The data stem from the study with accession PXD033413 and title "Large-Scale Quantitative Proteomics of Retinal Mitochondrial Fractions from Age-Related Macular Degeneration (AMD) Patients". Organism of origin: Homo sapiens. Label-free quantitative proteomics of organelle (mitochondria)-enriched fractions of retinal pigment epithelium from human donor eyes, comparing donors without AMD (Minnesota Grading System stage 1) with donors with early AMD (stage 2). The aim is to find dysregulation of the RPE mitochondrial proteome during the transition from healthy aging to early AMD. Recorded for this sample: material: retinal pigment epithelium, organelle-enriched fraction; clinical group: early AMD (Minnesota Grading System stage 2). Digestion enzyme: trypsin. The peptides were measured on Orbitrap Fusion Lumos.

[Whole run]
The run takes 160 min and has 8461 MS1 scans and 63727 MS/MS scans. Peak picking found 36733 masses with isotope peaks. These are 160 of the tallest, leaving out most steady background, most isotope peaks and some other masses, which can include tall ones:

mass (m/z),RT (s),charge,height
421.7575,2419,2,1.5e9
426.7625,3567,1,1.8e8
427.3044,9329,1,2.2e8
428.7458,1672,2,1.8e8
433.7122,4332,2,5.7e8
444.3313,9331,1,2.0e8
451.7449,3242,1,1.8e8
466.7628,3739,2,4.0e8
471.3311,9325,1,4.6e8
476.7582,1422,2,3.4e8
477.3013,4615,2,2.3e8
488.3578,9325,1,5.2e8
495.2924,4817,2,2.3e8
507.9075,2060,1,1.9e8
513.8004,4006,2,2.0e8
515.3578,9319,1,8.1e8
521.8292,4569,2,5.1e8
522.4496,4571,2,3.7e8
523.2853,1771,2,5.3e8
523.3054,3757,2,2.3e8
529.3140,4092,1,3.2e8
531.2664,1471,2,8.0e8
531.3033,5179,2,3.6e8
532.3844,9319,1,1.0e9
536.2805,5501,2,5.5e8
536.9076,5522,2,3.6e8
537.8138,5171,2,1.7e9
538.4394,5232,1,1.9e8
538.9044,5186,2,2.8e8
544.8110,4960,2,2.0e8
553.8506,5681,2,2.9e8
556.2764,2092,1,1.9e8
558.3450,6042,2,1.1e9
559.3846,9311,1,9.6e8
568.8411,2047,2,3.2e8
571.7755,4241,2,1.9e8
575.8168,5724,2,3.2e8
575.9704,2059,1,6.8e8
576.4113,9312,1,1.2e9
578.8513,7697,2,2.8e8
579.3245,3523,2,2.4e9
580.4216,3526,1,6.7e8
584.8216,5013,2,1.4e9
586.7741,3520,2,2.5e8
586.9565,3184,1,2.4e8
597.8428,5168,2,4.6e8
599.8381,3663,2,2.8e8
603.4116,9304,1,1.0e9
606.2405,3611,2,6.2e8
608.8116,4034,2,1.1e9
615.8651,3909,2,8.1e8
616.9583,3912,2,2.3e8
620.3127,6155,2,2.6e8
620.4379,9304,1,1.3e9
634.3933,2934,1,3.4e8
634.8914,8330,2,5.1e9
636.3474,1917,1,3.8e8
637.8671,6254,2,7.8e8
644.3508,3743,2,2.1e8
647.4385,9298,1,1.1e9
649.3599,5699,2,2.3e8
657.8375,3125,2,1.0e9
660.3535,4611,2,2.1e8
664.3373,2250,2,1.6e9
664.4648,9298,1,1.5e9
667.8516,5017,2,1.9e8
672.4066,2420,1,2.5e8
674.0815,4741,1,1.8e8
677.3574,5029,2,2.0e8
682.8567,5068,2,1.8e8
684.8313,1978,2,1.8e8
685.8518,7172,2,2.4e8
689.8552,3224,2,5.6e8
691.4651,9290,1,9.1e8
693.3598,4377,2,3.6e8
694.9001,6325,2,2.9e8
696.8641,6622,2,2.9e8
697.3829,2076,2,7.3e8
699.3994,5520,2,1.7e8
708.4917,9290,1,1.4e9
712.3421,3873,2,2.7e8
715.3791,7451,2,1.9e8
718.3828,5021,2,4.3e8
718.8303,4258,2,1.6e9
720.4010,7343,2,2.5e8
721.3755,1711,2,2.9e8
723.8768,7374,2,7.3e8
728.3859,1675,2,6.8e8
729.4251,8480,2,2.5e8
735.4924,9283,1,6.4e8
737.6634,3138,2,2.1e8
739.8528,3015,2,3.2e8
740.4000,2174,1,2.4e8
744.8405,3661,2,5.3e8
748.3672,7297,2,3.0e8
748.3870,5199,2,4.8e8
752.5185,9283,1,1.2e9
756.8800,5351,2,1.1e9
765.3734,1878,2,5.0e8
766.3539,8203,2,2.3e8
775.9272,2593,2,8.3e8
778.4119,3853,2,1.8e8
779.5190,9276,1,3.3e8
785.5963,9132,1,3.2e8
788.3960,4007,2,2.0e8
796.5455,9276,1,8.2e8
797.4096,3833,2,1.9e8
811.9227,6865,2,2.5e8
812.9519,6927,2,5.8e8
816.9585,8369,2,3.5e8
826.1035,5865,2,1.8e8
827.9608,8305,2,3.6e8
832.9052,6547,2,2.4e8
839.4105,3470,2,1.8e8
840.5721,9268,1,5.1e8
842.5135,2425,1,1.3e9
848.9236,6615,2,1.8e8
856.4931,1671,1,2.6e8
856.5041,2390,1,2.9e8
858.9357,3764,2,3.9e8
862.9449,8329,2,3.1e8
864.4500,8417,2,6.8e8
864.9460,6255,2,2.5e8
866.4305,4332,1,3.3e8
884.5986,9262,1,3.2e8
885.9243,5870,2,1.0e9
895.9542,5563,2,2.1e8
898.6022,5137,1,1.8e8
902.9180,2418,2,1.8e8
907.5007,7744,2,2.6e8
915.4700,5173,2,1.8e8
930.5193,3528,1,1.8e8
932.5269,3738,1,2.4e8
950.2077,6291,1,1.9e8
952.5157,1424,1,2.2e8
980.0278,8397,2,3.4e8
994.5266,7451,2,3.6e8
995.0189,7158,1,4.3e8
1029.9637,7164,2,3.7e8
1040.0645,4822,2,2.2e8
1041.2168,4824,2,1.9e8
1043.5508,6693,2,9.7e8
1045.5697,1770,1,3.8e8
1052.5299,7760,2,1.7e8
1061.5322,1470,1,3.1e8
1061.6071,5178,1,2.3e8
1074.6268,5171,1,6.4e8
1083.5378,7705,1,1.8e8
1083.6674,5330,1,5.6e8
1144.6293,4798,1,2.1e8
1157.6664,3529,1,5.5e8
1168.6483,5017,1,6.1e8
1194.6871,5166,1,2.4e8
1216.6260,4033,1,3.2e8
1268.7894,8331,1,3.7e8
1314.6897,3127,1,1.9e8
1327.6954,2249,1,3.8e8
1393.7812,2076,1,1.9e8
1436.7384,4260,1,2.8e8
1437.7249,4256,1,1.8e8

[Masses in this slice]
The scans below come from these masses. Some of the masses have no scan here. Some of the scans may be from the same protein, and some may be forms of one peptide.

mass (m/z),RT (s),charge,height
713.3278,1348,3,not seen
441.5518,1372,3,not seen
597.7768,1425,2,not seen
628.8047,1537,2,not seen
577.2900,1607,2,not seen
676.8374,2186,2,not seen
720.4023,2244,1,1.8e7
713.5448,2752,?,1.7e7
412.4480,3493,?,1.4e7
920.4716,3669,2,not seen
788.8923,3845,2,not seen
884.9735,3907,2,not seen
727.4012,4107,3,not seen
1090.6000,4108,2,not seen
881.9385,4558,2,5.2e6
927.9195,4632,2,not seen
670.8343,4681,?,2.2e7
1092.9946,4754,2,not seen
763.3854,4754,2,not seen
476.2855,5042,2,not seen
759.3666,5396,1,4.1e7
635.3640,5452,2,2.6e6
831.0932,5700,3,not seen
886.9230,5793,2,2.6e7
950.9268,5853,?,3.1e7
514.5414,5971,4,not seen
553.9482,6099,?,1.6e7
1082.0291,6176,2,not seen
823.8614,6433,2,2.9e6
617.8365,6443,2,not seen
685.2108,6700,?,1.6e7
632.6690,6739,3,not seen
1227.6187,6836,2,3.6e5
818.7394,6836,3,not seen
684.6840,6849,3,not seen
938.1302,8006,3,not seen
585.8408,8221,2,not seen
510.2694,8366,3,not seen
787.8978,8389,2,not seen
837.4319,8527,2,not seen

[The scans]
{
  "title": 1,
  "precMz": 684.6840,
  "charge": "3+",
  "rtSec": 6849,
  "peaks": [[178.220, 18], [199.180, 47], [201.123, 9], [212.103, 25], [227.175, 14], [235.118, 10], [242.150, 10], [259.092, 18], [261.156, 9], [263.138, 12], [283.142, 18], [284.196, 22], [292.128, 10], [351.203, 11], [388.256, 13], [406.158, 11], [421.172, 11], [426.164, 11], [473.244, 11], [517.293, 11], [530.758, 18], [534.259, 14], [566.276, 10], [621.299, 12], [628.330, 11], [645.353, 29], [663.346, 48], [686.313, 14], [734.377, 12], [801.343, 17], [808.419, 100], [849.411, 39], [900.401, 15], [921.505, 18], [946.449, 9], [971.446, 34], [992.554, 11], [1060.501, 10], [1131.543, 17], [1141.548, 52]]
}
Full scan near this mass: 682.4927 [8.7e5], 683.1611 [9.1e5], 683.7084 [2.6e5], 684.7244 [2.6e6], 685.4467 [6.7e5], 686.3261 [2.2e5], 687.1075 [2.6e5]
Best hit: ADPHSLLDPNAIYQELQK
Confidence in the match: 99%
Explained peaks: 388.256 (y3), 517.293 (y4), 645.353 (y5), 808.419 (y6), 921.505 (y7), 992.554 (y8), 621.299 (b6), 734.377 (b7), 849.411 (b8), 946.449 (b9), 1060.501 (b10), 530.758 (b10²⁺), 1131.543 (b11), 566.276 (b11²⁺), 628.330 (y5-NH3), 199.180 (LL-CO internal), 201.123 (SL internal), 212.103 (PN internal), 227.175 (LL internal), 235.118 (PH internal), 242.150 (LQ internal), 283.142 (PNA internal), 292.128 (YQ internal), 421.172 (YQE internal), 534.259 (IYQE internal), 663.346 (PHSLLD internal)

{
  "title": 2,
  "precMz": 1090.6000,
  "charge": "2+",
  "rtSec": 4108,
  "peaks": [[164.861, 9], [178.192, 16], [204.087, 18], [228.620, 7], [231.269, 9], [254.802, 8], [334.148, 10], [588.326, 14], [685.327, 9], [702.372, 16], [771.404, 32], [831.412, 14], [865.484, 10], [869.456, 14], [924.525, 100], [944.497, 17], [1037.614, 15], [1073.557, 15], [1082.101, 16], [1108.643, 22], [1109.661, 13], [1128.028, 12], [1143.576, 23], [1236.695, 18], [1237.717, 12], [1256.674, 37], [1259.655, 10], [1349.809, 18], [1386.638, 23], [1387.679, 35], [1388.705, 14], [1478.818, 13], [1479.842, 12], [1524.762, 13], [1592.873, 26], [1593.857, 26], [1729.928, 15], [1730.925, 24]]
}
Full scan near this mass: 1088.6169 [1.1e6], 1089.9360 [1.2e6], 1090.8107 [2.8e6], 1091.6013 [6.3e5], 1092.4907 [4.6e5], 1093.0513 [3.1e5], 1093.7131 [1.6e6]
Best hit: LSLHHNELQALPGPVLSQAR
Confidence in the match: 90%
Explained peaks: 924.525 (y9), 1037.614 (y10), 1108.643 (y11), 1236.695 (y12), 1349.809 (y13), 1478.818 (y14), 1592.873 (y15), 1729.928 (y16), 865.484 (y16²⁺), 588.326 (b5), 702.372 (b6), 831.412 (b7), 944.497 (b8), 1143.576 (b10), 1256.674 (b11), 1082.101 (precursor-NH3²⁺), 1730.925 (y16+i)

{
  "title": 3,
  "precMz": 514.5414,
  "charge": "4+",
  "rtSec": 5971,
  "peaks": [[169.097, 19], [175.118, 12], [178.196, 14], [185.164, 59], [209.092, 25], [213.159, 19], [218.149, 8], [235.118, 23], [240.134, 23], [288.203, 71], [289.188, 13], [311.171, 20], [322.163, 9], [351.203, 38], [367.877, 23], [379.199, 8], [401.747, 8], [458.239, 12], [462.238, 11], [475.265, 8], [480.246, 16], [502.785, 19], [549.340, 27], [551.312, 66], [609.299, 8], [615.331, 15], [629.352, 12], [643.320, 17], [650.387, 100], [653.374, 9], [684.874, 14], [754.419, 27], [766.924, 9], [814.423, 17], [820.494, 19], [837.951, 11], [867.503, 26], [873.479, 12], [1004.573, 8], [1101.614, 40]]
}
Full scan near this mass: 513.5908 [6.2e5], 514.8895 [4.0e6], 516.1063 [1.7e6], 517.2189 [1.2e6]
Best hit: VIPAAAFQGVPHLTHLDLR
Confidence in the match: 99%
Explained peaks: 175.118 (y1), 288.203 (y2), 653.374 (y5), 754.419 (y6), 867.503 (y7), 1004.573 (y8), 502.785 (y8²⁺), 1101.614 (y9), 551.312 (y9²⁺), 367.877 (y9³⁺), 629.352 (y11²⁺), 766.924 (y13²⁺), 837.951 (y15²⁺), 873.479 (y16²⁺), 213.159 (b2), 684.874 (y12-NH3²⁺), 185.164 (a2), 169.097 (PA internal), 235.118 (PH internal), 240.134 (PAA internal), 311.171 (PAAA internal), 458.239 (PAAAF internal)

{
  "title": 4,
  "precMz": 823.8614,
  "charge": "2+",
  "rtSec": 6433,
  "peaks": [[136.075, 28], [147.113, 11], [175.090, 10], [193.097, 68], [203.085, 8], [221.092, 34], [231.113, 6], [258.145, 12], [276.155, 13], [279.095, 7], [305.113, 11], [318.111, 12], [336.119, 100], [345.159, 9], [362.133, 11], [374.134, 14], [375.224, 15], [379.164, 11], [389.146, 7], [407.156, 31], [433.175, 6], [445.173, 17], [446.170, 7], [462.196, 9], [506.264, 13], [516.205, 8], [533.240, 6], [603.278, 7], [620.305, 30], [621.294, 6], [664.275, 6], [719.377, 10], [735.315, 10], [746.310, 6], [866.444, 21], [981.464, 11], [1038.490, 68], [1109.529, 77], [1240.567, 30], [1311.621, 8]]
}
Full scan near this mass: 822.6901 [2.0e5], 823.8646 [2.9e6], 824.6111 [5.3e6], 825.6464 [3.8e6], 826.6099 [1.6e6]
Best hit: GYDAMAGDFVNMVEK
Confidence in the match: 99%
Explained peaks: 147.113 (y1), 276.155 (y2), 375.224 (y3), 506.264 (y4), 620.305 (y5), 719.377 (y6), 866.444 (y7), 981.464 (y8), 1038.490 (y9), 1109.529 (y10), 1240.567 (y11), 221.092 (b2), 336.119 (b3), 407.156 (b4), 258.145 (y2-H2O), 603.278 (y5-NH3), 318.111 (b3-H2O), 389.146 (b4-H2O), 193.097 (a2), 379.164 (a4), 175.090 (AM-CO internal), 203.085 (AM internal), 345.159 (VNM internal), 136.075 (Y immonium)

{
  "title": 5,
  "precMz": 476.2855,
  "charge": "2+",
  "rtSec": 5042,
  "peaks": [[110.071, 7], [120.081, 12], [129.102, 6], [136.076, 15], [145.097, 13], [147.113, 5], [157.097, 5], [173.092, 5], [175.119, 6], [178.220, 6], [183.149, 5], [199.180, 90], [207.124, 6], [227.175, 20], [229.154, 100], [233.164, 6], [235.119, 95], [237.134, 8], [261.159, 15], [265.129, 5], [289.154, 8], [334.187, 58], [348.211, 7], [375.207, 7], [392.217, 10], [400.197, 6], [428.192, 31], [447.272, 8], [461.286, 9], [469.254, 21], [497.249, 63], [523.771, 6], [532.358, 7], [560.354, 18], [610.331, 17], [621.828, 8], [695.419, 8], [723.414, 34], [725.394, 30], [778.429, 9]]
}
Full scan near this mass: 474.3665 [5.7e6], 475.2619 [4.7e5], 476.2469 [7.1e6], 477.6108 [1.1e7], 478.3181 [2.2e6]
Best hit: ILPHVYPI
Confidence in the match: 95%
Explained peaks: 229.154 (y2), 392.217 (y3), 725.394 (y6), 227.175 (b2), 461.286 (b4), 560.354 (b5), 723.414 (b6), 199.180 (a2), 532.358 (a5), 695.419 (a6), 207.124 (PH-CO internal), 235.119 (PH internal), 237.134 (HV internal), 334.187 (PHV internal), 400.197 (HVY internal), 447.272 (LPHV internal), 497.249 (PHVY internal), 110.071 (H immonium), 136.076 (Y immonium)

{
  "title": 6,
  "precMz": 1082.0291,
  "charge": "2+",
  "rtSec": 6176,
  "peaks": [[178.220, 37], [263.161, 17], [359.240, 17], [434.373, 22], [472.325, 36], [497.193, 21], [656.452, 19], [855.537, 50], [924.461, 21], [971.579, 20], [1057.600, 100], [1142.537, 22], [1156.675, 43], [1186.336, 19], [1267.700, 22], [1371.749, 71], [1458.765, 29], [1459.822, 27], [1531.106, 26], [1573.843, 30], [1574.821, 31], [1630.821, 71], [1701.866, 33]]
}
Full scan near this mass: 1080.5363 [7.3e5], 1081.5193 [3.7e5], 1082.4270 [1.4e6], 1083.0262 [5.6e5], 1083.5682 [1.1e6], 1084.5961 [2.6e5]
Best hit: unidentified

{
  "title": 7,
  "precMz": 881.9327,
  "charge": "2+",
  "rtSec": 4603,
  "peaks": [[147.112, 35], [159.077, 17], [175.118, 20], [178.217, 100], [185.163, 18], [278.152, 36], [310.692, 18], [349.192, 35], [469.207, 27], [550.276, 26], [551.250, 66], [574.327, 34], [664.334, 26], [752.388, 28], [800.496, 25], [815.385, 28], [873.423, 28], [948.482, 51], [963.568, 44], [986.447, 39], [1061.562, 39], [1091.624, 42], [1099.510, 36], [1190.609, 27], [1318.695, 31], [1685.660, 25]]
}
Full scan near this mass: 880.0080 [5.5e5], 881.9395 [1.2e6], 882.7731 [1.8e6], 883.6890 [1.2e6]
Best hit: SANGDKEIGNIISDAMK
Confidence in the match: 99%
Explained peaks: 147.112 (y1), 278.152 (y2), 349.192 (y3), 551.250 (y5), 664.334 (y6), 948.482 (y9), 1061.562 (y10), 1190.609 (y11), 1318.695 (y12), 159.077 (b2), 815.385 (b8), 986.447 (b10), 550.276 (b11²⁺), 873.423 (precursor-NH3²⁺)

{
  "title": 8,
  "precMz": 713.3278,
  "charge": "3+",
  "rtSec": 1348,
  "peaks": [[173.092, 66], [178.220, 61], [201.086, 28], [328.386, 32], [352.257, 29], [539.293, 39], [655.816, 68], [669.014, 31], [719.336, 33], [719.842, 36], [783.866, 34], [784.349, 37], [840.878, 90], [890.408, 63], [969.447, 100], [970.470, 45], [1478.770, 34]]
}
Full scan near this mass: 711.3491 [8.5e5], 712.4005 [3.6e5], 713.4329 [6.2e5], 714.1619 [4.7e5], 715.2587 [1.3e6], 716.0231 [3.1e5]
Best hit: AEGTVNEGRPESDAADHTGPK
Confidence in the match: 90%
Explained peaks: 539.293 (y5), 719.336 (y14²⁺), 840.878 (y16²⁺), 890.408 (y17²⁺), 969.447 (y19²⁺), 201.086 (b2), 173.092 (a2), 719.842 (y14²⁺+i)

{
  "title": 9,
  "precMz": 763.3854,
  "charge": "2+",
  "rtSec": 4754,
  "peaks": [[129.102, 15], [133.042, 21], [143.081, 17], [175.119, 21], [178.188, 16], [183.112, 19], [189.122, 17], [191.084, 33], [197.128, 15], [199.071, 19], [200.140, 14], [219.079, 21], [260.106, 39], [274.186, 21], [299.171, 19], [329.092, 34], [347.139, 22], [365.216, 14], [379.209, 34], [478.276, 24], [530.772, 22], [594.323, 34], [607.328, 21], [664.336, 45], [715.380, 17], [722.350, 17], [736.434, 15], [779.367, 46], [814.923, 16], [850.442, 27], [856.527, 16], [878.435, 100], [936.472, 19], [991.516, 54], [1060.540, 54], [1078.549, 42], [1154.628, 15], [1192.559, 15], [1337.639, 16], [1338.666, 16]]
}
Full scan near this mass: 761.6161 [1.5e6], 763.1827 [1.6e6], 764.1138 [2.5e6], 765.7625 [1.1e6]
Best hit: LQHVEDGVLSMQVA
Confidence in the match: 99%
Explained peaks: 189.122 (y2), 379.209 (b3), 478.276 (b4), 607.328 (b5), 722.350 (b6), 779.367 (b7), 878.435 (b8), 991.516 (b9), 1078.549 (b10), 1337.639 (b12), 299.171 (y3-H2O), 1060.540 (b10-H2O), 530.772 (b10-H2O²⁺), 1192.559 (b11-NH3), 850.442 (a8), 191.084 (SM-CO internal), 219.079 (SM internal), 260.106 (MQ internal), 347.139 (SMQ internal)

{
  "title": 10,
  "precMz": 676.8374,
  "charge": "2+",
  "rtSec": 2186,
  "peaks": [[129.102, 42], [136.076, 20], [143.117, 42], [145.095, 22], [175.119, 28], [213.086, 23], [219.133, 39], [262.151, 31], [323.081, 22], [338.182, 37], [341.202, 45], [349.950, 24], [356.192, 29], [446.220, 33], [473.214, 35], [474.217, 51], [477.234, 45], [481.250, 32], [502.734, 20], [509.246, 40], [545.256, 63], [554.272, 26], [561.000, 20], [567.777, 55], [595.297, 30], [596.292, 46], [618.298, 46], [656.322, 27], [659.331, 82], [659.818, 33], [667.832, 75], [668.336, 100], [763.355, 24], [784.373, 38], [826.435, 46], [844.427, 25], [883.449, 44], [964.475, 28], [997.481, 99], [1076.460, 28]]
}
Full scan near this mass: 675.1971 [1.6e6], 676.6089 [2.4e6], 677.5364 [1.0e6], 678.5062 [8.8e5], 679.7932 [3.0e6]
Best hit: GLSNHFQVNHTV
Confidence in the match: 99%
Explained peaks: 219.133 (y2), 356.192 (y3), 844.427 (y7), 509.246 (b5), 656.322 (b6), 784.373 (b7), 883.449 (b8), 997.481 (b9), 567.777 (b10²⁺), 618.298 (b11²⁺), 338.182 (y3-H2O), 964.475 (y8-NH3), 143.117 (a2), 481.250 (a5), 667.832 (precursor-H2O²⁺), 668.336 (precursor-NH3²⁺)

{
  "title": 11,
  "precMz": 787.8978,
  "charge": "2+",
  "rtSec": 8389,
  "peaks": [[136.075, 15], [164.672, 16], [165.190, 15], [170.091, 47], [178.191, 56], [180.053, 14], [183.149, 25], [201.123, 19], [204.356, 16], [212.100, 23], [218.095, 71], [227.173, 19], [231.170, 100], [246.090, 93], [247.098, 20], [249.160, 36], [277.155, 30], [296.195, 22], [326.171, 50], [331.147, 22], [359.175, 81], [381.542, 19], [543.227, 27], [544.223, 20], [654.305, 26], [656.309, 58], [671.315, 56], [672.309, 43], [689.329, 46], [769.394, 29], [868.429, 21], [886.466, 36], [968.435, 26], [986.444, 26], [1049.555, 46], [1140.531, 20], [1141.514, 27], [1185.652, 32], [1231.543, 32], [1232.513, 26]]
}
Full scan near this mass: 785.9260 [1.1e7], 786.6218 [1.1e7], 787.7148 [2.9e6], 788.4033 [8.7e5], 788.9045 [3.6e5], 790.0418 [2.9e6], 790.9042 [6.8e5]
Best hit: NMITGTAPLDGC[+57.0215]ILV
Confidence in the match: 90%
Explained peaks: 231.170 (y2), 886.466 (y8), 246.090 (b2), 359.175 (b3), 689.329 (b7), 1231.543 (b12), 671.315 (b7-H2O), 218.095 (a2), 326.171 (PLD internal), 656.309 (PLDGC[+57.0215]I internal)

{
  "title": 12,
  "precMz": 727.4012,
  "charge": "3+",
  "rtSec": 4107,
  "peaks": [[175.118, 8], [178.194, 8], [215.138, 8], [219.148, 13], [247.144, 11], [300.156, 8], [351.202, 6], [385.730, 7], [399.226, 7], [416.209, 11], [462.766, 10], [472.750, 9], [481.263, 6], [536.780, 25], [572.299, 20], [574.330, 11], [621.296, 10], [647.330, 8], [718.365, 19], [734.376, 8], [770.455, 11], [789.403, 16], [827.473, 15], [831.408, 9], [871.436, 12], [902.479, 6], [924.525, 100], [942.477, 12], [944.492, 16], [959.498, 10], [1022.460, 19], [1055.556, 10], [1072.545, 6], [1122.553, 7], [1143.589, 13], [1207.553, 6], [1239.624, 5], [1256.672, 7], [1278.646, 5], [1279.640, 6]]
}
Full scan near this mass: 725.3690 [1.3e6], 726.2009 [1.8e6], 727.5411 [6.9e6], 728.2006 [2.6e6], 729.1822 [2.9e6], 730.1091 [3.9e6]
Same neutral mass as scan 2, in a different charge state and at about the same time. Recurring here: scan 2's b7, b8, b10, b11 and y9.
Best hit: LSLHHNELQALPGPVLSQAR
Confidence in the match: 90%
Explained peaks: 175.118 (y1), 574.330 (y5), 770.455 (y7), 385.730 (y7²⁺), 827.473 (y8), 924.525 (y9), 462.766 (y9²⁺), 831.408 (b7), 416.209 (b7²⁺), 944.492 (b8), 472.750 (b8²⁺), 1072.545 (b9), 536.780 (b9²⁺), 1143.589 (b10), 572.299 (b10²⁺), 1256.672 (b11), 351.202 (PGPV internal)
Another precursor seems to contribute: AGESVLVHGASGGVGLAAC[+57.0215]QIAR [z=3] - 647.330 (y5), 718.365 (y6), 789.403 (y7), 1122.553 (b13), 1278.646 (b15)

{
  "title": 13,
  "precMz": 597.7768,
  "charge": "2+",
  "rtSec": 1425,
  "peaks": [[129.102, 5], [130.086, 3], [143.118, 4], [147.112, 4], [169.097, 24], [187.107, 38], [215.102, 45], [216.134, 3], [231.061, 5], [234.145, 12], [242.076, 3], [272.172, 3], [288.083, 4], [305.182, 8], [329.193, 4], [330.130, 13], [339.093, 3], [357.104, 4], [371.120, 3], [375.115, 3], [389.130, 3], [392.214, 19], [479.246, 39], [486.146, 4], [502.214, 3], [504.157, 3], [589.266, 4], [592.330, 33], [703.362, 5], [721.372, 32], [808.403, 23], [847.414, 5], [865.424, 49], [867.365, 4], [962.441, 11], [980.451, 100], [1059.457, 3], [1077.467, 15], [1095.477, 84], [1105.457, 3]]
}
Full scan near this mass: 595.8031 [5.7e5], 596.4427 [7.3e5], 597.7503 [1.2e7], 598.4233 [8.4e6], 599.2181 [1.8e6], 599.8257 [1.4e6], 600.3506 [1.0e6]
Best hit: VDDGSELSSASK
Confidence in the match: 99%
Explained peaks: 147.112 (y1), 234.145 (y2), 305.182 (y3), 392.214 (y4), 479.246 (y5), 592.330 (y6), 721.372 (y7), 808.403 (y8), 865.424 (y9), 980.451 (y10), 1095.477 (y11), 215.102 (b2), 330.130 (b3), 129.102 (y1-H2O), 130.086 (y1-NH3), 216.134 (y2-H2O), 703.362 (y7-H2O), 847.414 (y9-H2O), 962.441 (y10-H2O), 1077.467 (y11-H2O), 187.107 (a2), 589.266 (precursor-NH3²⁺), 231.061 (DD internal), 288.083 (DDG internal), 375.115 (DDGS internal), 389.130 (DGSE internal)

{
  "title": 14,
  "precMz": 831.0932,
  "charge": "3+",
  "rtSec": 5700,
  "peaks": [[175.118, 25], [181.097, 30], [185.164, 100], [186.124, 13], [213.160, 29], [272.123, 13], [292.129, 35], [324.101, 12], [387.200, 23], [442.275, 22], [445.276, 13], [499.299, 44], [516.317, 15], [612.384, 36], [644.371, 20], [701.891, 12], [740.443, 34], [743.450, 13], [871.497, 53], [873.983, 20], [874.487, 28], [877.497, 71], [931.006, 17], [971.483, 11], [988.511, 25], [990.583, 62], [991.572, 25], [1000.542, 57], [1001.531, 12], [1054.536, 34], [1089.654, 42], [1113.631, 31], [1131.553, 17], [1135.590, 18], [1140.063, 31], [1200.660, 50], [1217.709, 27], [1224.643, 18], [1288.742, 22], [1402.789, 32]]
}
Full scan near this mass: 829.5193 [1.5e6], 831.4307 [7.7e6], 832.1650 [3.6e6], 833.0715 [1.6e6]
Best hit: LVGDMDNSGSLNAQVIHQLGPGLR
Confidence in the match: 99%
Explained peaks: 175.118 (y1), 442.275 (y4), 499.299 (y5), 612.384 (y6), 740.443 (y7), 877.497 (y8), 990.583 (y9), 1089.654 (y10), 1217.709 (y11), 1288.742 (y12), 1402.789 (y13), 701.891 (y13²⁺), 873.983 (y17²⁺), 931.006 (y18²⁺), 988.511 (y19²⁺), 1140.063 (y22²⁺), 213.160 (b2), 1131.553 (y22-NH3²⁺), 185.164 (a2), 272.123 (VGD internal), 874.487 (y17²⁺+i)

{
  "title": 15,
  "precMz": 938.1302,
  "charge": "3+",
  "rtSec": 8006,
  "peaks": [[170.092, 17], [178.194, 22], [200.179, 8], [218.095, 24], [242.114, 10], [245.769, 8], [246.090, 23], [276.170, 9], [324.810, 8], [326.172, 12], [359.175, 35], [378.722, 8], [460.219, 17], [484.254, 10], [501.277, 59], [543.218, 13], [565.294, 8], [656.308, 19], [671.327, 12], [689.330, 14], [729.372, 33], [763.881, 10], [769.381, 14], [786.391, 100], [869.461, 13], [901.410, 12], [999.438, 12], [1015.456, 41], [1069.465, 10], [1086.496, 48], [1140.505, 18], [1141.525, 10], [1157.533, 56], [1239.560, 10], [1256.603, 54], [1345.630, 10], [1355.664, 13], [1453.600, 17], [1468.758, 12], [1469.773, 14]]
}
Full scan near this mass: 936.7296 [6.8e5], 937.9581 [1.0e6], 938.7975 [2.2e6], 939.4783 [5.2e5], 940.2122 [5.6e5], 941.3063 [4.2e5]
Against scan 11, this peptide measures about 1237.59 Da heavier. Recurring here: that scan's b2, b3 and b7. Shifted by that mass: scan 11's y2 to 1468.758 (y14 here).
Best hit: NMITGTAPLDGC[+57.0215]ILVVAANDGPMPQTR
Confidence in the match: 99%
Explained peaks: 276.170 (y2), 501.277 (y4), 729.372 (y6), 901.410 (y8), 1015.456 (y9), 1086.496 (y10), 1157.533 (y11), 1256.603 (y12), 1355.664 (y13), 1468.758 (y14), 246.090 (b2), 359.175 (b3), 460.219 (b4), 689.330 (b7), 786.391 (b8), 484.254 (y4-NH3), 1069.465 (y10-NH3), 1140.505 (y11-NH3), 1239.560 (y12-NH3), 218.095 (a2), 326.172 (PLD internal), 543.218 (PLDGC[+57.0215] internal), 656.308 (PLDGC[+57.0215]I internal), 1469.773 (y14+i)

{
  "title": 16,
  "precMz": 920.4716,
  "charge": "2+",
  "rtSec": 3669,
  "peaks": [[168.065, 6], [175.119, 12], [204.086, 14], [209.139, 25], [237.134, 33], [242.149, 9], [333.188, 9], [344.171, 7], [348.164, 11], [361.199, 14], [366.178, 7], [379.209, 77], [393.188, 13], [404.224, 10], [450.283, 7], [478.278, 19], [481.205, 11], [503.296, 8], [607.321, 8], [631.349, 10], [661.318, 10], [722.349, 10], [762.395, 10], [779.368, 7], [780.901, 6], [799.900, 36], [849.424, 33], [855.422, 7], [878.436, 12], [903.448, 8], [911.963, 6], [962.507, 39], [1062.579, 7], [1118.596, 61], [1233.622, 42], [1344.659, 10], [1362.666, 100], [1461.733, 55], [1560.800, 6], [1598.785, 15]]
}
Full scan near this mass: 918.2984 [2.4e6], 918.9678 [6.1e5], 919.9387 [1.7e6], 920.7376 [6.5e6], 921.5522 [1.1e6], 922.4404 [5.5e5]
Relative to scan 9, this peptide measures about 314.17 Da heavier. Recurring here: scan 9's b3, b4, b5, b6, b7 and b8. Shifted by that mass: that scan's y2 to 503.296 (y5 here).
Best hit: LQHVEDGVLSMQVASAR
Confidence in the match: 99%
Explained peaks: 175.119 (y1), 333.188 (y3), 404.224 (y4), 503.296 (y5), 631.349 (y6), 762.395 (y7), 849.424 (y8), 962.507 (y9), 1118.596 (y11), 1233.622 (y12), 1362.666 (y13), 1461.733 (y14), 1598.785 (y15), 799.900 (y15²⁺), 242.149 (b2), 379.209 (b3), 478.278 (b4), 607.321 (b5), 722.349 (b6), 779.368 (b7), 878.436 (b8), 1344.659 (y13-H2O), 855.422 (y16-NH3²⁺), 361.199 (b3-H2O), 450.283 (a4), 911.963 (precursor-NH3²⁺), 209.139 (HV-CO internal), 237.134 (HV internal), 348.164 (HVE-H2O internal), 366.178 (HVE internal), 481.205 (HVED internal)

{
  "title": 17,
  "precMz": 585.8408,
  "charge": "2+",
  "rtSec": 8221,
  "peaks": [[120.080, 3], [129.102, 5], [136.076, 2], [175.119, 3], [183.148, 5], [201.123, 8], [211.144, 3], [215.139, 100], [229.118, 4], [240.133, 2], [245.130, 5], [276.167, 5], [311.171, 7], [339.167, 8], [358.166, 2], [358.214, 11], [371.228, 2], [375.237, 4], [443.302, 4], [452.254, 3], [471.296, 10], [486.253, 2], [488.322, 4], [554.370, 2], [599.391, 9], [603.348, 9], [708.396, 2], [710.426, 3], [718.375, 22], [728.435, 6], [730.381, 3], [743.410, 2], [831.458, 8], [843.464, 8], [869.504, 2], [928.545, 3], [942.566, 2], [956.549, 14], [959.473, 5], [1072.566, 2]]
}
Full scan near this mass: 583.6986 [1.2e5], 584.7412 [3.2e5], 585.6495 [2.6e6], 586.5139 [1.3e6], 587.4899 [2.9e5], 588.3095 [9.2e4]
Best hit: DLEKPFLLPV
Confidence in the match: 99%
Explained peaks: 215.139 (y2), 942.566 (y8), 229.118 (b2), 358.166 (b3), 486.253 (b4), 730.381 (b6), 843.464 (b7), 956.549 (b8), 201.123 (a2), 183.148 (LP-CO internal), 211.144 (LP internal), 245.130 (PF internal), 358.214 (PFL internal), 371.228 (LEK internal), 471.296 (PFLL internal), 120.080 (F immonium)

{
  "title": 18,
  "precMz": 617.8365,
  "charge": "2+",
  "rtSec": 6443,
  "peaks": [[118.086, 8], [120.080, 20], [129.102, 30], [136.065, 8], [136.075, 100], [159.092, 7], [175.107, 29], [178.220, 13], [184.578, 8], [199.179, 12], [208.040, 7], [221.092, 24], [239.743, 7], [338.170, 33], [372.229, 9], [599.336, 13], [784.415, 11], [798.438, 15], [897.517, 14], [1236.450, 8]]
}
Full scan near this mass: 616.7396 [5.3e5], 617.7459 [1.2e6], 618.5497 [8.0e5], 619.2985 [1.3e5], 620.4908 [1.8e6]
Best hit: LLGQTDVAVYGV
Confidence in the match: 85%
Explained peaks: 118.086 (y1), 175.107 (y2), 338.170 (y3), 798.438 (b8), 897.517 (b9), 199.179 (a2), 221.092 (YG internal), 136.075 (Y immonium)

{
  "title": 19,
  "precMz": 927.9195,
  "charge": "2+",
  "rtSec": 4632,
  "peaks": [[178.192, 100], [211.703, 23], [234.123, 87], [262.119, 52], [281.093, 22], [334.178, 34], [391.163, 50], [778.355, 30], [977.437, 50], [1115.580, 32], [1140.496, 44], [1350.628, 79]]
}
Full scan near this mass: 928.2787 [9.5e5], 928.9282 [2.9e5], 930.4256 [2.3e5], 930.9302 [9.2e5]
Best hit: NFENPIYAQMENEQK
Confidence in the match: 90%
Explained peaks: 778.355 (y6), 977.437 (y8), 1140.496 (y9), 1350.628 (y11), 262.119 (b2), 391.163 (b3), 234.123 (a2)

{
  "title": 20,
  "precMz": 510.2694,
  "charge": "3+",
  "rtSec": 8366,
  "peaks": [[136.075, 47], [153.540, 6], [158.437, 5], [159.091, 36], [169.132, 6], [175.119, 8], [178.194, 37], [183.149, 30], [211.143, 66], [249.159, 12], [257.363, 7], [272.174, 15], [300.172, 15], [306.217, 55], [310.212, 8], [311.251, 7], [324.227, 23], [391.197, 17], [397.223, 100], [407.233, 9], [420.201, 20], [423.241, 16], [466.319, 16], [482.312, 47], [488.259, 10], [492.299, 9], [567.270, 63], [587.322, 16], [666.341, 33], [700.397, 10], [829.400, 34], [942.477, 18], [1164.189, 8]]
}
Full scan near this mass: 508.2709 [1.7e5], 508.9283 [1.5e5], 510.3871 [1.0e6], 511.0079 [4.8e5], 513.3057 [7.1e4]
Best hit: IYNPVIYVFMNR
Confidence in the match: 99%
Explained peaks: 175.119 (y1), 420.201 (y3), 567.270 (y4), 666.341 (y5), 829.400 (y6), 942.477 (y7), 391.197 (b3), 488.259 (b4), 587.322 (b5), 700.397 (b6), 249.159 (a2), 310.212 (PVI internal), 136.075 (Y immonium)

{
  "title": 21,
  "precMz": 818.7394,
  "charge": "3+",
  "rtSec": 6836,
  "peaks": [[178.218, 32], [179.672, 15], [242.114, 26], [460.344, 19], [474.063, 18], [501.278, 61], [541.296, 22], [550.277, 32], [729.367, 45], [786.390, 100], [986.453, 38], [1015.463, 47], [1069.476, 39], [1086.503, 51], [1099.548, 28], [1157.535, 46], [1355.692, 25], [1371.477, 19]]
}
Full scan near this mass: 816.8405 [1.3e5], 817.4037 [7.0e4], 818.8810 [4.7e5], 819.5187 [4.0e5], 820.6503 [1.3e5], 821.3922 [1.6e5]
Against scan 15, the neutral mass is about 358.17 Da lighter. Recurring here: that scan's y4, y6, y9, y10, y11 and y13.
Best hit: TGTAPLDGC[+57.0215]ILVVAANDGPMPQTR
Confidence in the match: 90%
Explained peaks: 501.278 (y4), 729.367 (y6), 786.390 (y7), 1015.463 (y9), 1086.503 (y10), 1157.535 (y11), 1355.692 (y13), 541.296 (b6), 986.453 (b10), 1099.548 (b11), 1069.476 (y10-NH3), 242.114 (b3-H2O)

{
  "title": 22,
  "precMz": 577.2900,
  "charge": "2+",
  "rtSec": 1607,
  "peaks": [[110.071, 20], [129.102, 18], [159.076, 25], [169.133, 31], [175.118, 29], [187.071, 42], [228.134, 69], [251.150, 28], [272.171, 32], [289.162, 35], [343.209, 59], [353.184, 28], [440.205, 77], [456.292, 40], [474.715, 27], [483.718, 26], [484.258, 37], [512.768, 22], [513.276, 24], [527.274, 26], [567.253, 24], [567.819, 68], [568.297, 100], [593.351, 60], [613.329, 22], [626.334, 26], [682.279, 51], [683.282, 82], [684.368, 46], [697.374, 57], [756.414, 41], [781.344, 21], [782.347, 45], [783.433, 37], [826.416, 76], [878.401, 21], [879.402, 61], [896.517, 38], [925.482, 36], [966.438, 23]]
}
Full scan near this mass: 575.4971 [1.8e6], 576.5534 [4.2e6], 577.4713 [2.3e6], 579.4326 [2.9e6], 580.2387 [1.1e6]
Best hit: EGPNYHIAPR
Confidence in the match: 99%
Explained peaks: 175.118 (y1), 272.171 (y2), 343.209 (y3), 456.292 (y4), 593.351 (y5), 756.414 (y6), 484.258 (y8²⁺), 512.768 (y9²⁺), 187.071 (b2), 159.076 (a2), 110.071 (H immonium)

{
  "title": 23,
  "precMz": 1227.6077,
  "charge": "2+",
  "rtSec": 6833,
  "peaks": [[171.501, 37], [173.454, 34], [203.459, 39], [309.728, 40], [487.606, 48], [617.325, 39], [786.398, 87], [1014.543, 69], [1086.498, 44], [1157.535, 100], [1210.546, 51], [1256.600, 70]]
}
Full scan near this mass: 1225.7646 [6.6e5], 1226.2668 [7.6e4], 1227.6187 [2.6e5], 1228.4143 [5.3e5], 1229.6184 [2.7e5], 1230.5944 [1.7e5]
Same neutral mass as scan 21, in a different charge state and at about the same time. Shared peaks include that scan's y7, y10 and y11.
Best hit: TGTAPLDGC[+57.0215]ILVVAANDGPMPQTR
Confidence in the match: 60%
Explained peaks: 786.398 (y7), 1086.498 (y10), 1157.535 (y11), 1256.600 (y12)

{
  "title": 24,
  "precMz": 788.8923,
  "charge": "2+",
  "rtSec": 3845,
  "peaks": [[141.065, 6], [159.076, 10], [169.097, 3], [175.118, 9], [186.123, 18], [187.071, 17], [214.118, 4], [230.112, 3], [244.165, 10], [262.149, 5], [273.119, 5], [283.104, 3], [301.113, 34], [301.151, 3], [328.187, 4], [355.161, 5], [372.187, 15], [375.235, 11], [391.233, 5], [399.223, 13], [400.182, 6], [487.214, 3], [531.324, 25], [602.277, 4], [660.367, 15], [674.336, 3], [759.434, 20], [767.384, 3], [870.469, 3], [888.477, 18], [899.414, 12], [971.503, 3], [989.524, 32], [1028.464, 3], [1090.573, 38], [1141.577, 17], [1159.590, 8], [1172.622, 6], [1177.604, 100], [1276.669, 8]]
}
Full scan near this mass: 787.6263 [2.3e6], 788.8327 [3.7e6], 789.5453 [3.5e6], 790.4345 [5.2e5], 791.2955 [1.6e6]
Best hit: GENVSTTEVEGVLSR
Confidence in the match: 99%
Explained peaks: 175.118 (y1), 262.149 (y2), 375.235 (y3), 531.324 (y5), 660.367 (y6), 759.434 (y7), 888.477 (y8), 989.524 (y9), 1090.573 (y10), 1177.604 (y11), 1276.669 (y12), 187.071 (b2), 301.113 (b3), 400.182 (b4), 487.214 (b5), 870.469 (y8-H2O), 1159.590 (y11-H2O), 283.104 (b3-H2O), 899.414 (b9-H2O), 159.076 (a2), 273.119 (a3), 372.187 (a4), 186.123 (NV-CO internal), 214.118 (NV internal), 301.151 (NVS internal), 399.223 (EGVL internal)

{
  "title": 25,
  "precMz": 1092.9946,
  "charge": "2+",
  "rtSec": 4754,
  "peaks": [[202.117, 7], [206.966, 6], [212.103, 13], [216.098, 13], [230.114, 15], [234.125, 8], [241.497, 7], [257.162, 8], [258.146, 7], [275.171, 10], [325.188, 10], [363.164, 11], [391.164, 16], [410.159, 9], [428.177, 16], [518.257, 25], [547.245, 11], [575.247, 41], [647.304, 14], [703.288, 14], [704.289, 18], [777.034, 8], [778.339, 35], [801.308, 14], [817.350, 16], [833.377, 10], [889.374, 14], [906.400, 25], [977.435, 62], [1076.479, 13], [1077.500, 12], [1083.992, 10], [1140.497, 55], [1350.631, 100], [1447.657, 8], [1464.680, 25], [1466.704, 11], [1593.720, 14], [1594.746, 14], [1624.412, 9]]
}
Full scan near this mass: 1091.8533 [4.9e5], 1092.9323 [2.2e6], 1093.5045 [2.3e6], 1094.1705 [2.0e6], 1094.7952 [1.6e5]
Relative to scan 19, the neutral mass is about 330.15 Da heavier. Recurring here: that scan's y6, y8, y9 and y11.
Best hit: QTTNFENPIYAQMENEQK
Confidence in the match: 99%
Explained peaks: 275.171 (y2), 518.257 (y4), 647.304 (y5), 778.339 (y6), 906.400 (y7), 977.435 (y8), 1140.497 (y9), 1350.631 (y11), 1464.680 (y12), 1593.720 (y13), 230.114 (b2), 257.162 (y2-H2O), 258.146 (y2-NH3), 889.374 (y7-NH3), 1447.657 (y12-NH3), 212.103 (b2-H2O), 428.177 (b4-NH3), 575.247 (b5-NH3), 704.289 (b6-NH3), 817.350 (b7-H2O), 202.117 (a2), 1083.992 (precursor-H2O²⁺), 216.098 (TN internal), 325.188 (NPI internal), 363.164 (TNF internal), 391.164 (NFE internal)

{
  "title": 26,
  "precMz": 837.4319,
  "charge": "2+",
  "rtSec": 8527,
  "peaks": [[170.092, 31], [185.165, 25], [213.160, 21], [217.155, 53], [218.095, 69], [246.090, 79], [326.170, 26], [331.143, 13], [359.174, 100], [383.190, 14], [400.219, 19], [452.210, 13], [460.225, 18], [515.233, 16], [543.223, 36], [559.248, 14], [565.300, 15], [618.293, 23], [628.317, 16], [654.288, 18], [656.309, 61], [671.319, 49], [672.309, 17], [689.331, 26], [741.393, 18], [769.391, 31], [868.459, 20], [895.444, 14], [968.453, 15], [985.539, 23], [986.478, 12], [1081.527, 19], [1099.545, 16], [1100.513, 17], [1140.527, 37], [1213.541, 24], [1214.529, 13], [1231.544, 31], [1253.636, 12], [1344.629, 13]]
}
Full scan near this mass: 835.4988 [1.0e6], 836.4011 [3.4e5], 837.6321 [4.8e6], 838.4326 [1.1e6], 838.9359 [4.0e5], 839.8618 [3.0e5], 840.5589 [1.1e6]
Compared with scan 11, this peptide measures about 99.07 Da heavier. Shared peaks include scan 11's b2, b3, b7 and b12. Shifted by that mass: scan 11's y8 to 985.539 (y9 here).
Best hit: NMITGTAPLDGC[+57.0215]ILVV
Confidence in the match: 99%
Explained peaks: 217.155 (y2), 985.539 (y9), 246.090 (b2), 359.174 (b3), 460.225 (b4), 618.293 (b6), 689.331 (b7), 1231.544 (b12), 1344.629 (b13), 671.319 (b7-H2O), 672.309 (b7-NH3), 1213.541 (b12-H2O), 218.095 (a2), 185.165 (LV-CO internal), 213.160 (LV internal), 326.170 (PLD internal), 331.143 (GC[+57.0215]I internal), 383.190 (PLDG internal), 543.223 (PLDGC[+57.0215] internal), 656.309 (PLDGC[+57.0215]I internal)

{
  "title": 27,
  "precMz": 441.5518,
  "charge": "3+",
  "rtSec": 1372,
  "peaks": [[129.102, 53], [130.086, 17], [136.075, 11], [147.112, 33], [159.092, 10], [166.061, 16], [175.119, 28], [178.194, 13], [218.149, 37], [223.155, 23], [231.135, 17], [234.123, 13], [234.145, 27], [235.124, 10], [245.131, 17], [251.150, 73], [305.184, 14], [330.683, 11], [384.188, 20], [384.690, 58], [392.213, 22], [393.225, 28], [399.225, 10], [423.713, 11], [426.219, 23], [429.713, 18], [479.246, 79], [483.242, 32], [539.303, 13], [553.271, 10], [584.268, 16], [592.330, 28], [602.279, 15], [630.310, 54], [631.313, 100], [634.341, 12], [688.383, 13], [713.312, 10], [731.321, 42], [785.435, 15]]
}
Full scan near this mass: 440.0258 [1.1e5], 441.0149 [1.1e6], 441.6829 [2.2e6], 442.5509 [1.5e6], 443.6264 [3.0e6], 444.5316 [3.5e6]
Relative to scan 13, this peptide measures about 128.09 Da heavier. Shared peaks include scan 13's y1, y2, y3, y4, y5 and y6.
Best hit: KVDDGSELSSASK
Confidence in the match: 99%
Explained peaks: 147.112 (y1), 234.145 (y2), 305.184 (y3), 392.213 (y4), 479.246 (y5), 592.330 (y6), 602.279 (b6), 731.321 (b7), 129.102 (y1-H2O), 130.086 (y1-NH3), 584.268 (b6-H2O), 713.312 (b7-H2O)

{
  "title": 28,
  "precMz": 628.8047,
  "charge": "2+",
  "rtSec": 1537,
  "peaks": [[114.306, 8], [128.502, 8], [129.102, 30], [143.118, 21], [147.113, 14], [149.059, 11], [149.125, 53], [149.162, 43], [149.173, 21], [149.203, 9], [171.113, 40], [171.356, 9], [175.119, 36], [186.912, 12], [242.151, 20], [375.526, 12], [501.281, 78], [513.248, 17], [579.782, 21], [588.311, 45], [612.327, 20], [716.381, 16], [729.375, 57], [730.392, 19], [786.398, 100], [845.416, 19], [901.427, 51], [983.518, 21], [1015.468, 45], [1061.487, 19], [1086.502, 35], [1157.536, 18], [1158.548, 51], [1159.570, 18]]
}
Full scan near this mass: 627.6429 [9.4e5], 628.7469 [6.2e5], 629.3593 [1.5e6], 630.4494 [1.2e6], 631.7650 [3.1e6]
Against scan 21, this peptide measures about 1197.60 Da lighter. Shared peaks include scan 21's y4, y6, y7, y9, y10 and y11.
Best hit: VAANDGPMPQTR
Confidence in the match: 99%
Explained peaks: 175.119 (y1), 501.281 (y4), 729.375 (y6), 786.398 (y7), 901.427 (y8), 1015.468 (y9), 1086.502 (y10), 1157.536 (y11), 171.113 (b2), 242.151 (b3), 143.118 (a2)

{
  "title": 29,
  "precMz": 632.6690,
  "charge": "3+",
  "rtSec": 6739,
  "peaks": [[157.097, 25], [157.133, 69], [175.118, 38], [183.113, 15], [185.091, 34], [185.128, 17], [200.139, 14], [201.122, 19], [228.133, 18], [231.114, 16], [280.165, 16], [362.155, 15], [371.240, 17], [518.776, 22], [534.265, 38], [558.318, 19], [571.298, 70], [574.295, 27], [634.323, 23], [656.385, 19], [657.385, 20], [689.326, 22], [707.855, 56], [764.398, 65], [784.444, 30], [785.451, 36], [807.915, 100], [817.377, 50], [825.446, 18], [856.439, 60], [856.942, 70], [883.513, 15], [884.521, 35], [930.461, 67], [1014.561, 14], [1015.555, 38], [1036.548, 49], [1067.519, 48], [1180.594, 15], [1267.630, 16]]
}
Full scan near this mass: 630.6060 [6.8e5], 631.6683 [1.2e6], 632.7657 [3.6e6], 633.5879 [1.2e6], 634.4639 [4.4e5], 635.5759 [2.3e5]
Best hit: ALPSLFSLHLQDNAVDR
Confidence in the match: 99%
Explained peaks: 175.118 (y1), 574.295 (y5), 689.326 (y6), 817.377 (y7), 930.461 (y8), 1067.519 (y9), 534.265 (y9²⁺), 1180.594 (y10), 1267.630 (y11), 634.323 (y11²⁺), 707.855 (y12²⁺), 764.398 (y13²⁺), 807.915 (y14²⁺), 856.439 (y15²⁺), 571.298 (y15³⁺), 185.128 (b2), 157.133 (a2), 157.097 (PS-CO internal), 183.113 (SL-H2O internal), 185.091 (PS internal), 201.122 (SL internal), 856.942 (y15²⁺+i)
Another precursor seems to contribute: FTMVQVWPVR [z=2] - 371.240 (y3), 656.385 (y5), 784.444 (y6), 883.513 (y7)

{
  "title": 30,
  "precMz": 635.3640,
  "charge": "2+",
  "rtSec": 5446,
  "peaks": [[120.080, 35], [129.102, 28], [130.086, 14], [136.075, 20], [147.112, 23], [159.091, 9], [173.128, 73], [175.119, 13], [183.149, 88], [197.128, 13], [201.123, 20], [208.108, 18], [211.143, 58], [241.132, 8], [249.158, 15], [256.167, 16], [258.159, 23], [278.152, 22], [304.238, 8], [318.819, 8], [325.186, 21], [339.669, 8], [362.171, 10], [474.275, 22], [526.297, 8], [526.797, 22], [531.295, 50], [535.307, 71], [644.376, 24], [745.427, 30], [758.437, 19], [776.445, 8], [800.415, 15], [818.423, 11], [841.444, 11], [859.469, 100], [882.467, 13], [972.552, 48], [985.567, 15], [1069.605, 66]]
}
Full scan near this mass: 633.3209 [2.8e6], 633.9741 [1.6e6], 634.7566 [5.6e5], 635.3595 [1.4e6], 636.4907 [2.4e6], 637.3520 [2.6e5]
Best hit: SLPLNTLGPVMK
Confidence in the match: 99%
Explained peaks: 147.112 (y1), 278.152 (y2), 474.275 (y4), 531.295 (y5), 644.376 (y6), 745.427 (y7), 859.469 (y8), 972.552 (y9), 1069.605 (y10), 535.307 (y10²⁺), 201.123 (b2), 129.102 (y1-H2O), 130.086 (y1-NH3), 526.297 (y10-H2O²⁺), 526.797 (y10-NH3²⁺), 173.128 (a2), 183.149 (LP-CO internal), 197.128 (PV internal), 211.143 (LP internal), 325.186 (PLN internal)

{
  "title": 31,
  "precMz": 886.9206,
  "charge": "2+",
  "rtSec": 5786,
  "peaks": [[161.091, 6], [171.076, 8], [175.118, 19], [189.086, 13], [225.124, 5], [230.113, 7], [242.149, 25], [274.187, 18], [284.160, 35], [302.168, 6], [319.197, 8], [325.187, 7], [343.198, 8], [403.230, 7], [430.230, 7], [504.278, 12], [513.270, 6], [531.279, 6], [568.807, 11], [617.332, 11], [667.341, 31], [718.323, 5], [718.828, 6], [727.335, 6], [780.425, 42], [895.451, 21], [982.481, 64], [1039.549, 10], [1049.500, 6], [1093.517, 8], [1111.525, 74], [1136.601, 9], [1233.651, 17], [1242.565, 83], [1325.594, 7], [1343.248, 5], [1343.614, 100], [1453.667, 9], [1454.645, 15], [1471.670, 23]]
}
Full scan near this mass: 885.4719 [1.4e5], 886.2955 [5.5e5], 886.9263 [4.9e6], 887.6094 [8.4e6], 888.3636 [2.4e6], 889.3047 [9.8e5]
Best hit: STLQTMESDIYTEVR
Confidence in the match: 99%
Explained peaks: 175.118 (y1), 274.187 (y2), 403.230 (y3), 504.278 (y4), 667.341 (y5), 780.425 (y6), 895.451 (y7), 982.481 (y8), 1111.525 (y9), 1242.565 (y10), 1343.614 (y11), 1471.670 (y12), 189.086 (b2), 302.168 (b3), 430.230 (b4), 531.279 (b5), 1093.517 (y9-H2O), 1325.594 (y11-H2O), 1453.667 (y12-H2O), 1454.645 (y12-NH3), 727.335 (y12-H2O²⁺), 171.076 (b2-H2O), 284.160 (b3-H2O), 513.270 (b5-H2O), 161.091 (a2), 230.113 (QT internal), 242.149 (LQ internal), 325.187 (TLQ-H2O internal), 343.198 (TLQ internal)

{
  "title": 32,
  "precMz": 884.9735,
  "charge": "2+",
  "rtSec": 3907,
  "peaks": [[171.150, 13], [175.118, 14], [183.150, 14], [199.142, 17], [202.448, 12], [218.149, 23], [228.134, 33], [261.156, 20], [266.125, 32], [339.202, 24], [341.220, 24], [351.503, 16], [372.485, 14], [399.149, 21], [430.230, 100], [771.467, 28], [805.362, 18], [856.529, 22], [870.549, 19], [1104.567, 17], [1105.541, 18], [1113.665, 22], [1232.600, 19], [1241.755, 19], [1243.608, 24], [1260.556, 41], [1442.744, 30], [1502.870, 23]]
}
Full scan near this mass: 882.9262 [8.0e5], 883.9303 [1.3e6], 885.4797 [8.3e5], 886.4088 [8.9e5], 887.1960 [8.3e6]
Best hit: VVQPIQVTVSENVDNK
Confidence in the match: 90%
Explained peaks: 261.156 (y2), 805.362 (y7), 1104.567 (y10), 1232.600 (y11), 1442.744 (y13), 199.142 (b2), 171.150 (a2)

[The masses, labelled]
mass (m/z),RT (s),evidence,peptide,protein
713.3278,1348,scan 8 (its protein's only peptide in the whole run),AEGTVNEGRPESDAADHTGPK,MALSU1 (rests on one peptide)
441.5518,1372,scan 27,KVDDGSELSSASK,OPN1MW2 (or a close relative)
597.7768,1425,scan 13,VDDGSELSSASK,OPN1MW2 (or a close relative)
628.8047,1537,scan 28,VAANDGPMPQTR,TUFM
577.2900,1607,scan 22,EGPNYHIAPR,OPN1MW2 (or a close relative)
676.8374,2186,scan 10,GLSNHFQVNHTV,TOMM40
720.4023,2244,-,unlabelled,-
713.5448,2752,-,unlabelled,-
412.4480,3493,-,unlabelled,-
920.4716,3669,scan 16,LQHVEDGVLSMQVASAR,CKAP4
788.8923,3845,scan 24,GENVSTTEVEGVLSR,SLC27A1
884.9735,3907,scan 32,VVQPIQVTVSENVDNK,LRP2
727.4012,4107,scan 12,LSLHHNELQALPGPVLSQAR,CHADL
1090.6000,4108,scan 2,LSLHHNELQALPGPVLSQAR,CHADL
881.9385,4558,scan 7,SANGDKEIGNIISDAMK,HSPD1
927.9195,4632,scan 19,NFENPIYAQMENEQK,LRP2
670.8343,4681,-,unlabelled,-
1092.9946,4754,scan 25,QTTNFENPIYAQMENEQK,LRP2
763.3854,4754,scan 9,LQHVEDGVLSMQVA,CKAP4
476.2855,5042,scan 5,ILPHVYPI,SLC27A1
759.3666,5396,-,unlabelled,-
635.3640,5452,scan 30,SLPLNTLGPVMK,AP2B1
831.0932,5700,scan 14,LVGDMDNSGSLNAQVIHQLGPGLR,TOMM40
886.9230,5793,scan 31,STLQTMESDIYTEVR,CKAP4
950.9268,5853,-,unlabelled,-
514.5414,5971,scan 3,VIPAAAFQGVPHLTHLDLR,CHADL
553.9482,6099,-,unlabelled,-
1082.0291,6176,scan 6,unlabelled,-
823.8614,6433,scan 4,GYDAMAGDFVNMVEK,HSPD1
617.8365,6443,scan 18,LLGQTDVAVYGV,SLC27A1
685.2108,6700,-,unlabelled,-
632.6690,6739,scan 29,ALPSLFSLHLQDNAVDR,CHADL
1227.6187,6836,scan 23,TGTAPLDGC[+57.0215]ILVVAANDGPMPQTR (uncertain),"TUFM, if the peptide is right"
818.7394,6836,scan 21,TGTAPLDGC[+57.0215]ILVVAANDGPMPQTR,TUFM
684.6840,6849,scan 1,ADPHSLLDPNAIYQELQK,SLC27A1
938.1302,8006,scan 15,NMITGTAPLDGC[+57.0215]ILVVAANDGPMPQTR,TUFM
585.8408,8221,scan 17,DLEKPFLLPV,TUFM
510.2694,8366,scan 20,IYNPVIYVFMNR,OPN1MW2 (or a close relative)
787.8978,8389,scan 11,NMITGTAPLDGC[+57.0215]ILV,TUFM
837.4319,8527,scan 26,NMITGTAPLDGC[+57.0215]ILVV,TUFM

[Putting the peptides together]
- Scans 1, 5, 18 and 24: 4 peptides of Long-chain fatty acid transport protein 1 (SLC27A1, Q6PCB7). These scans cover residues 412-419, 516-542 and 557-574 of its 646 residues.
- Scans 2, 3, 12 and 29: 3 peptides of Chondroadherin-like protein (CHADL, Q6NUI6). These scans cover residues 76-94, 211-230 and 519-535 of its 762 residues.
- Scans 4 and 7: 2 peptides of 60 kDa heat shock protein, mitochondrial (HSPD1, P10809). These scans cover residues 175-191 and 502-516 of its 573 residues.
- Scans 9, 16 and 31: 3 peptides of Cytoskeleton-associated protein 4 (CKAP4, Q07065). These scans cover residues 312-326 and 413-429 of its 602 residues.
- Scans 10 and 14: 2 peptides of Mitochondrial import receptor subunit TOM40 homolog (TOMM40, O96008). These scans cover residues 108-119 and 150-173 of its 361 residues.
- Scans 11, 15, 17, 21, 26 and 28: 6 peptides of Elongation factor Tu, mitochondrial (TUFM, P49411). These scans cover residues 139-165 and 256-265 of its 455 residues. Scan 23 may belong here too.
- Scans 13, 20, 22 and 27: 4 peptides of Medium-wave-sensitive opsin 2 (OPN1MW2, P0DN77). These scans cover residues 41-50, 316-327 and 340-352 of its 364 residues. Each could also come from a close relative.
- Scans 19, 25 and 32: 3 peptides of Low-density lipoprotein receptor-related protein 2 (LRP2, P98164). These scans cover residues 4535-4550 and 4589-4606 of its 4655 residues.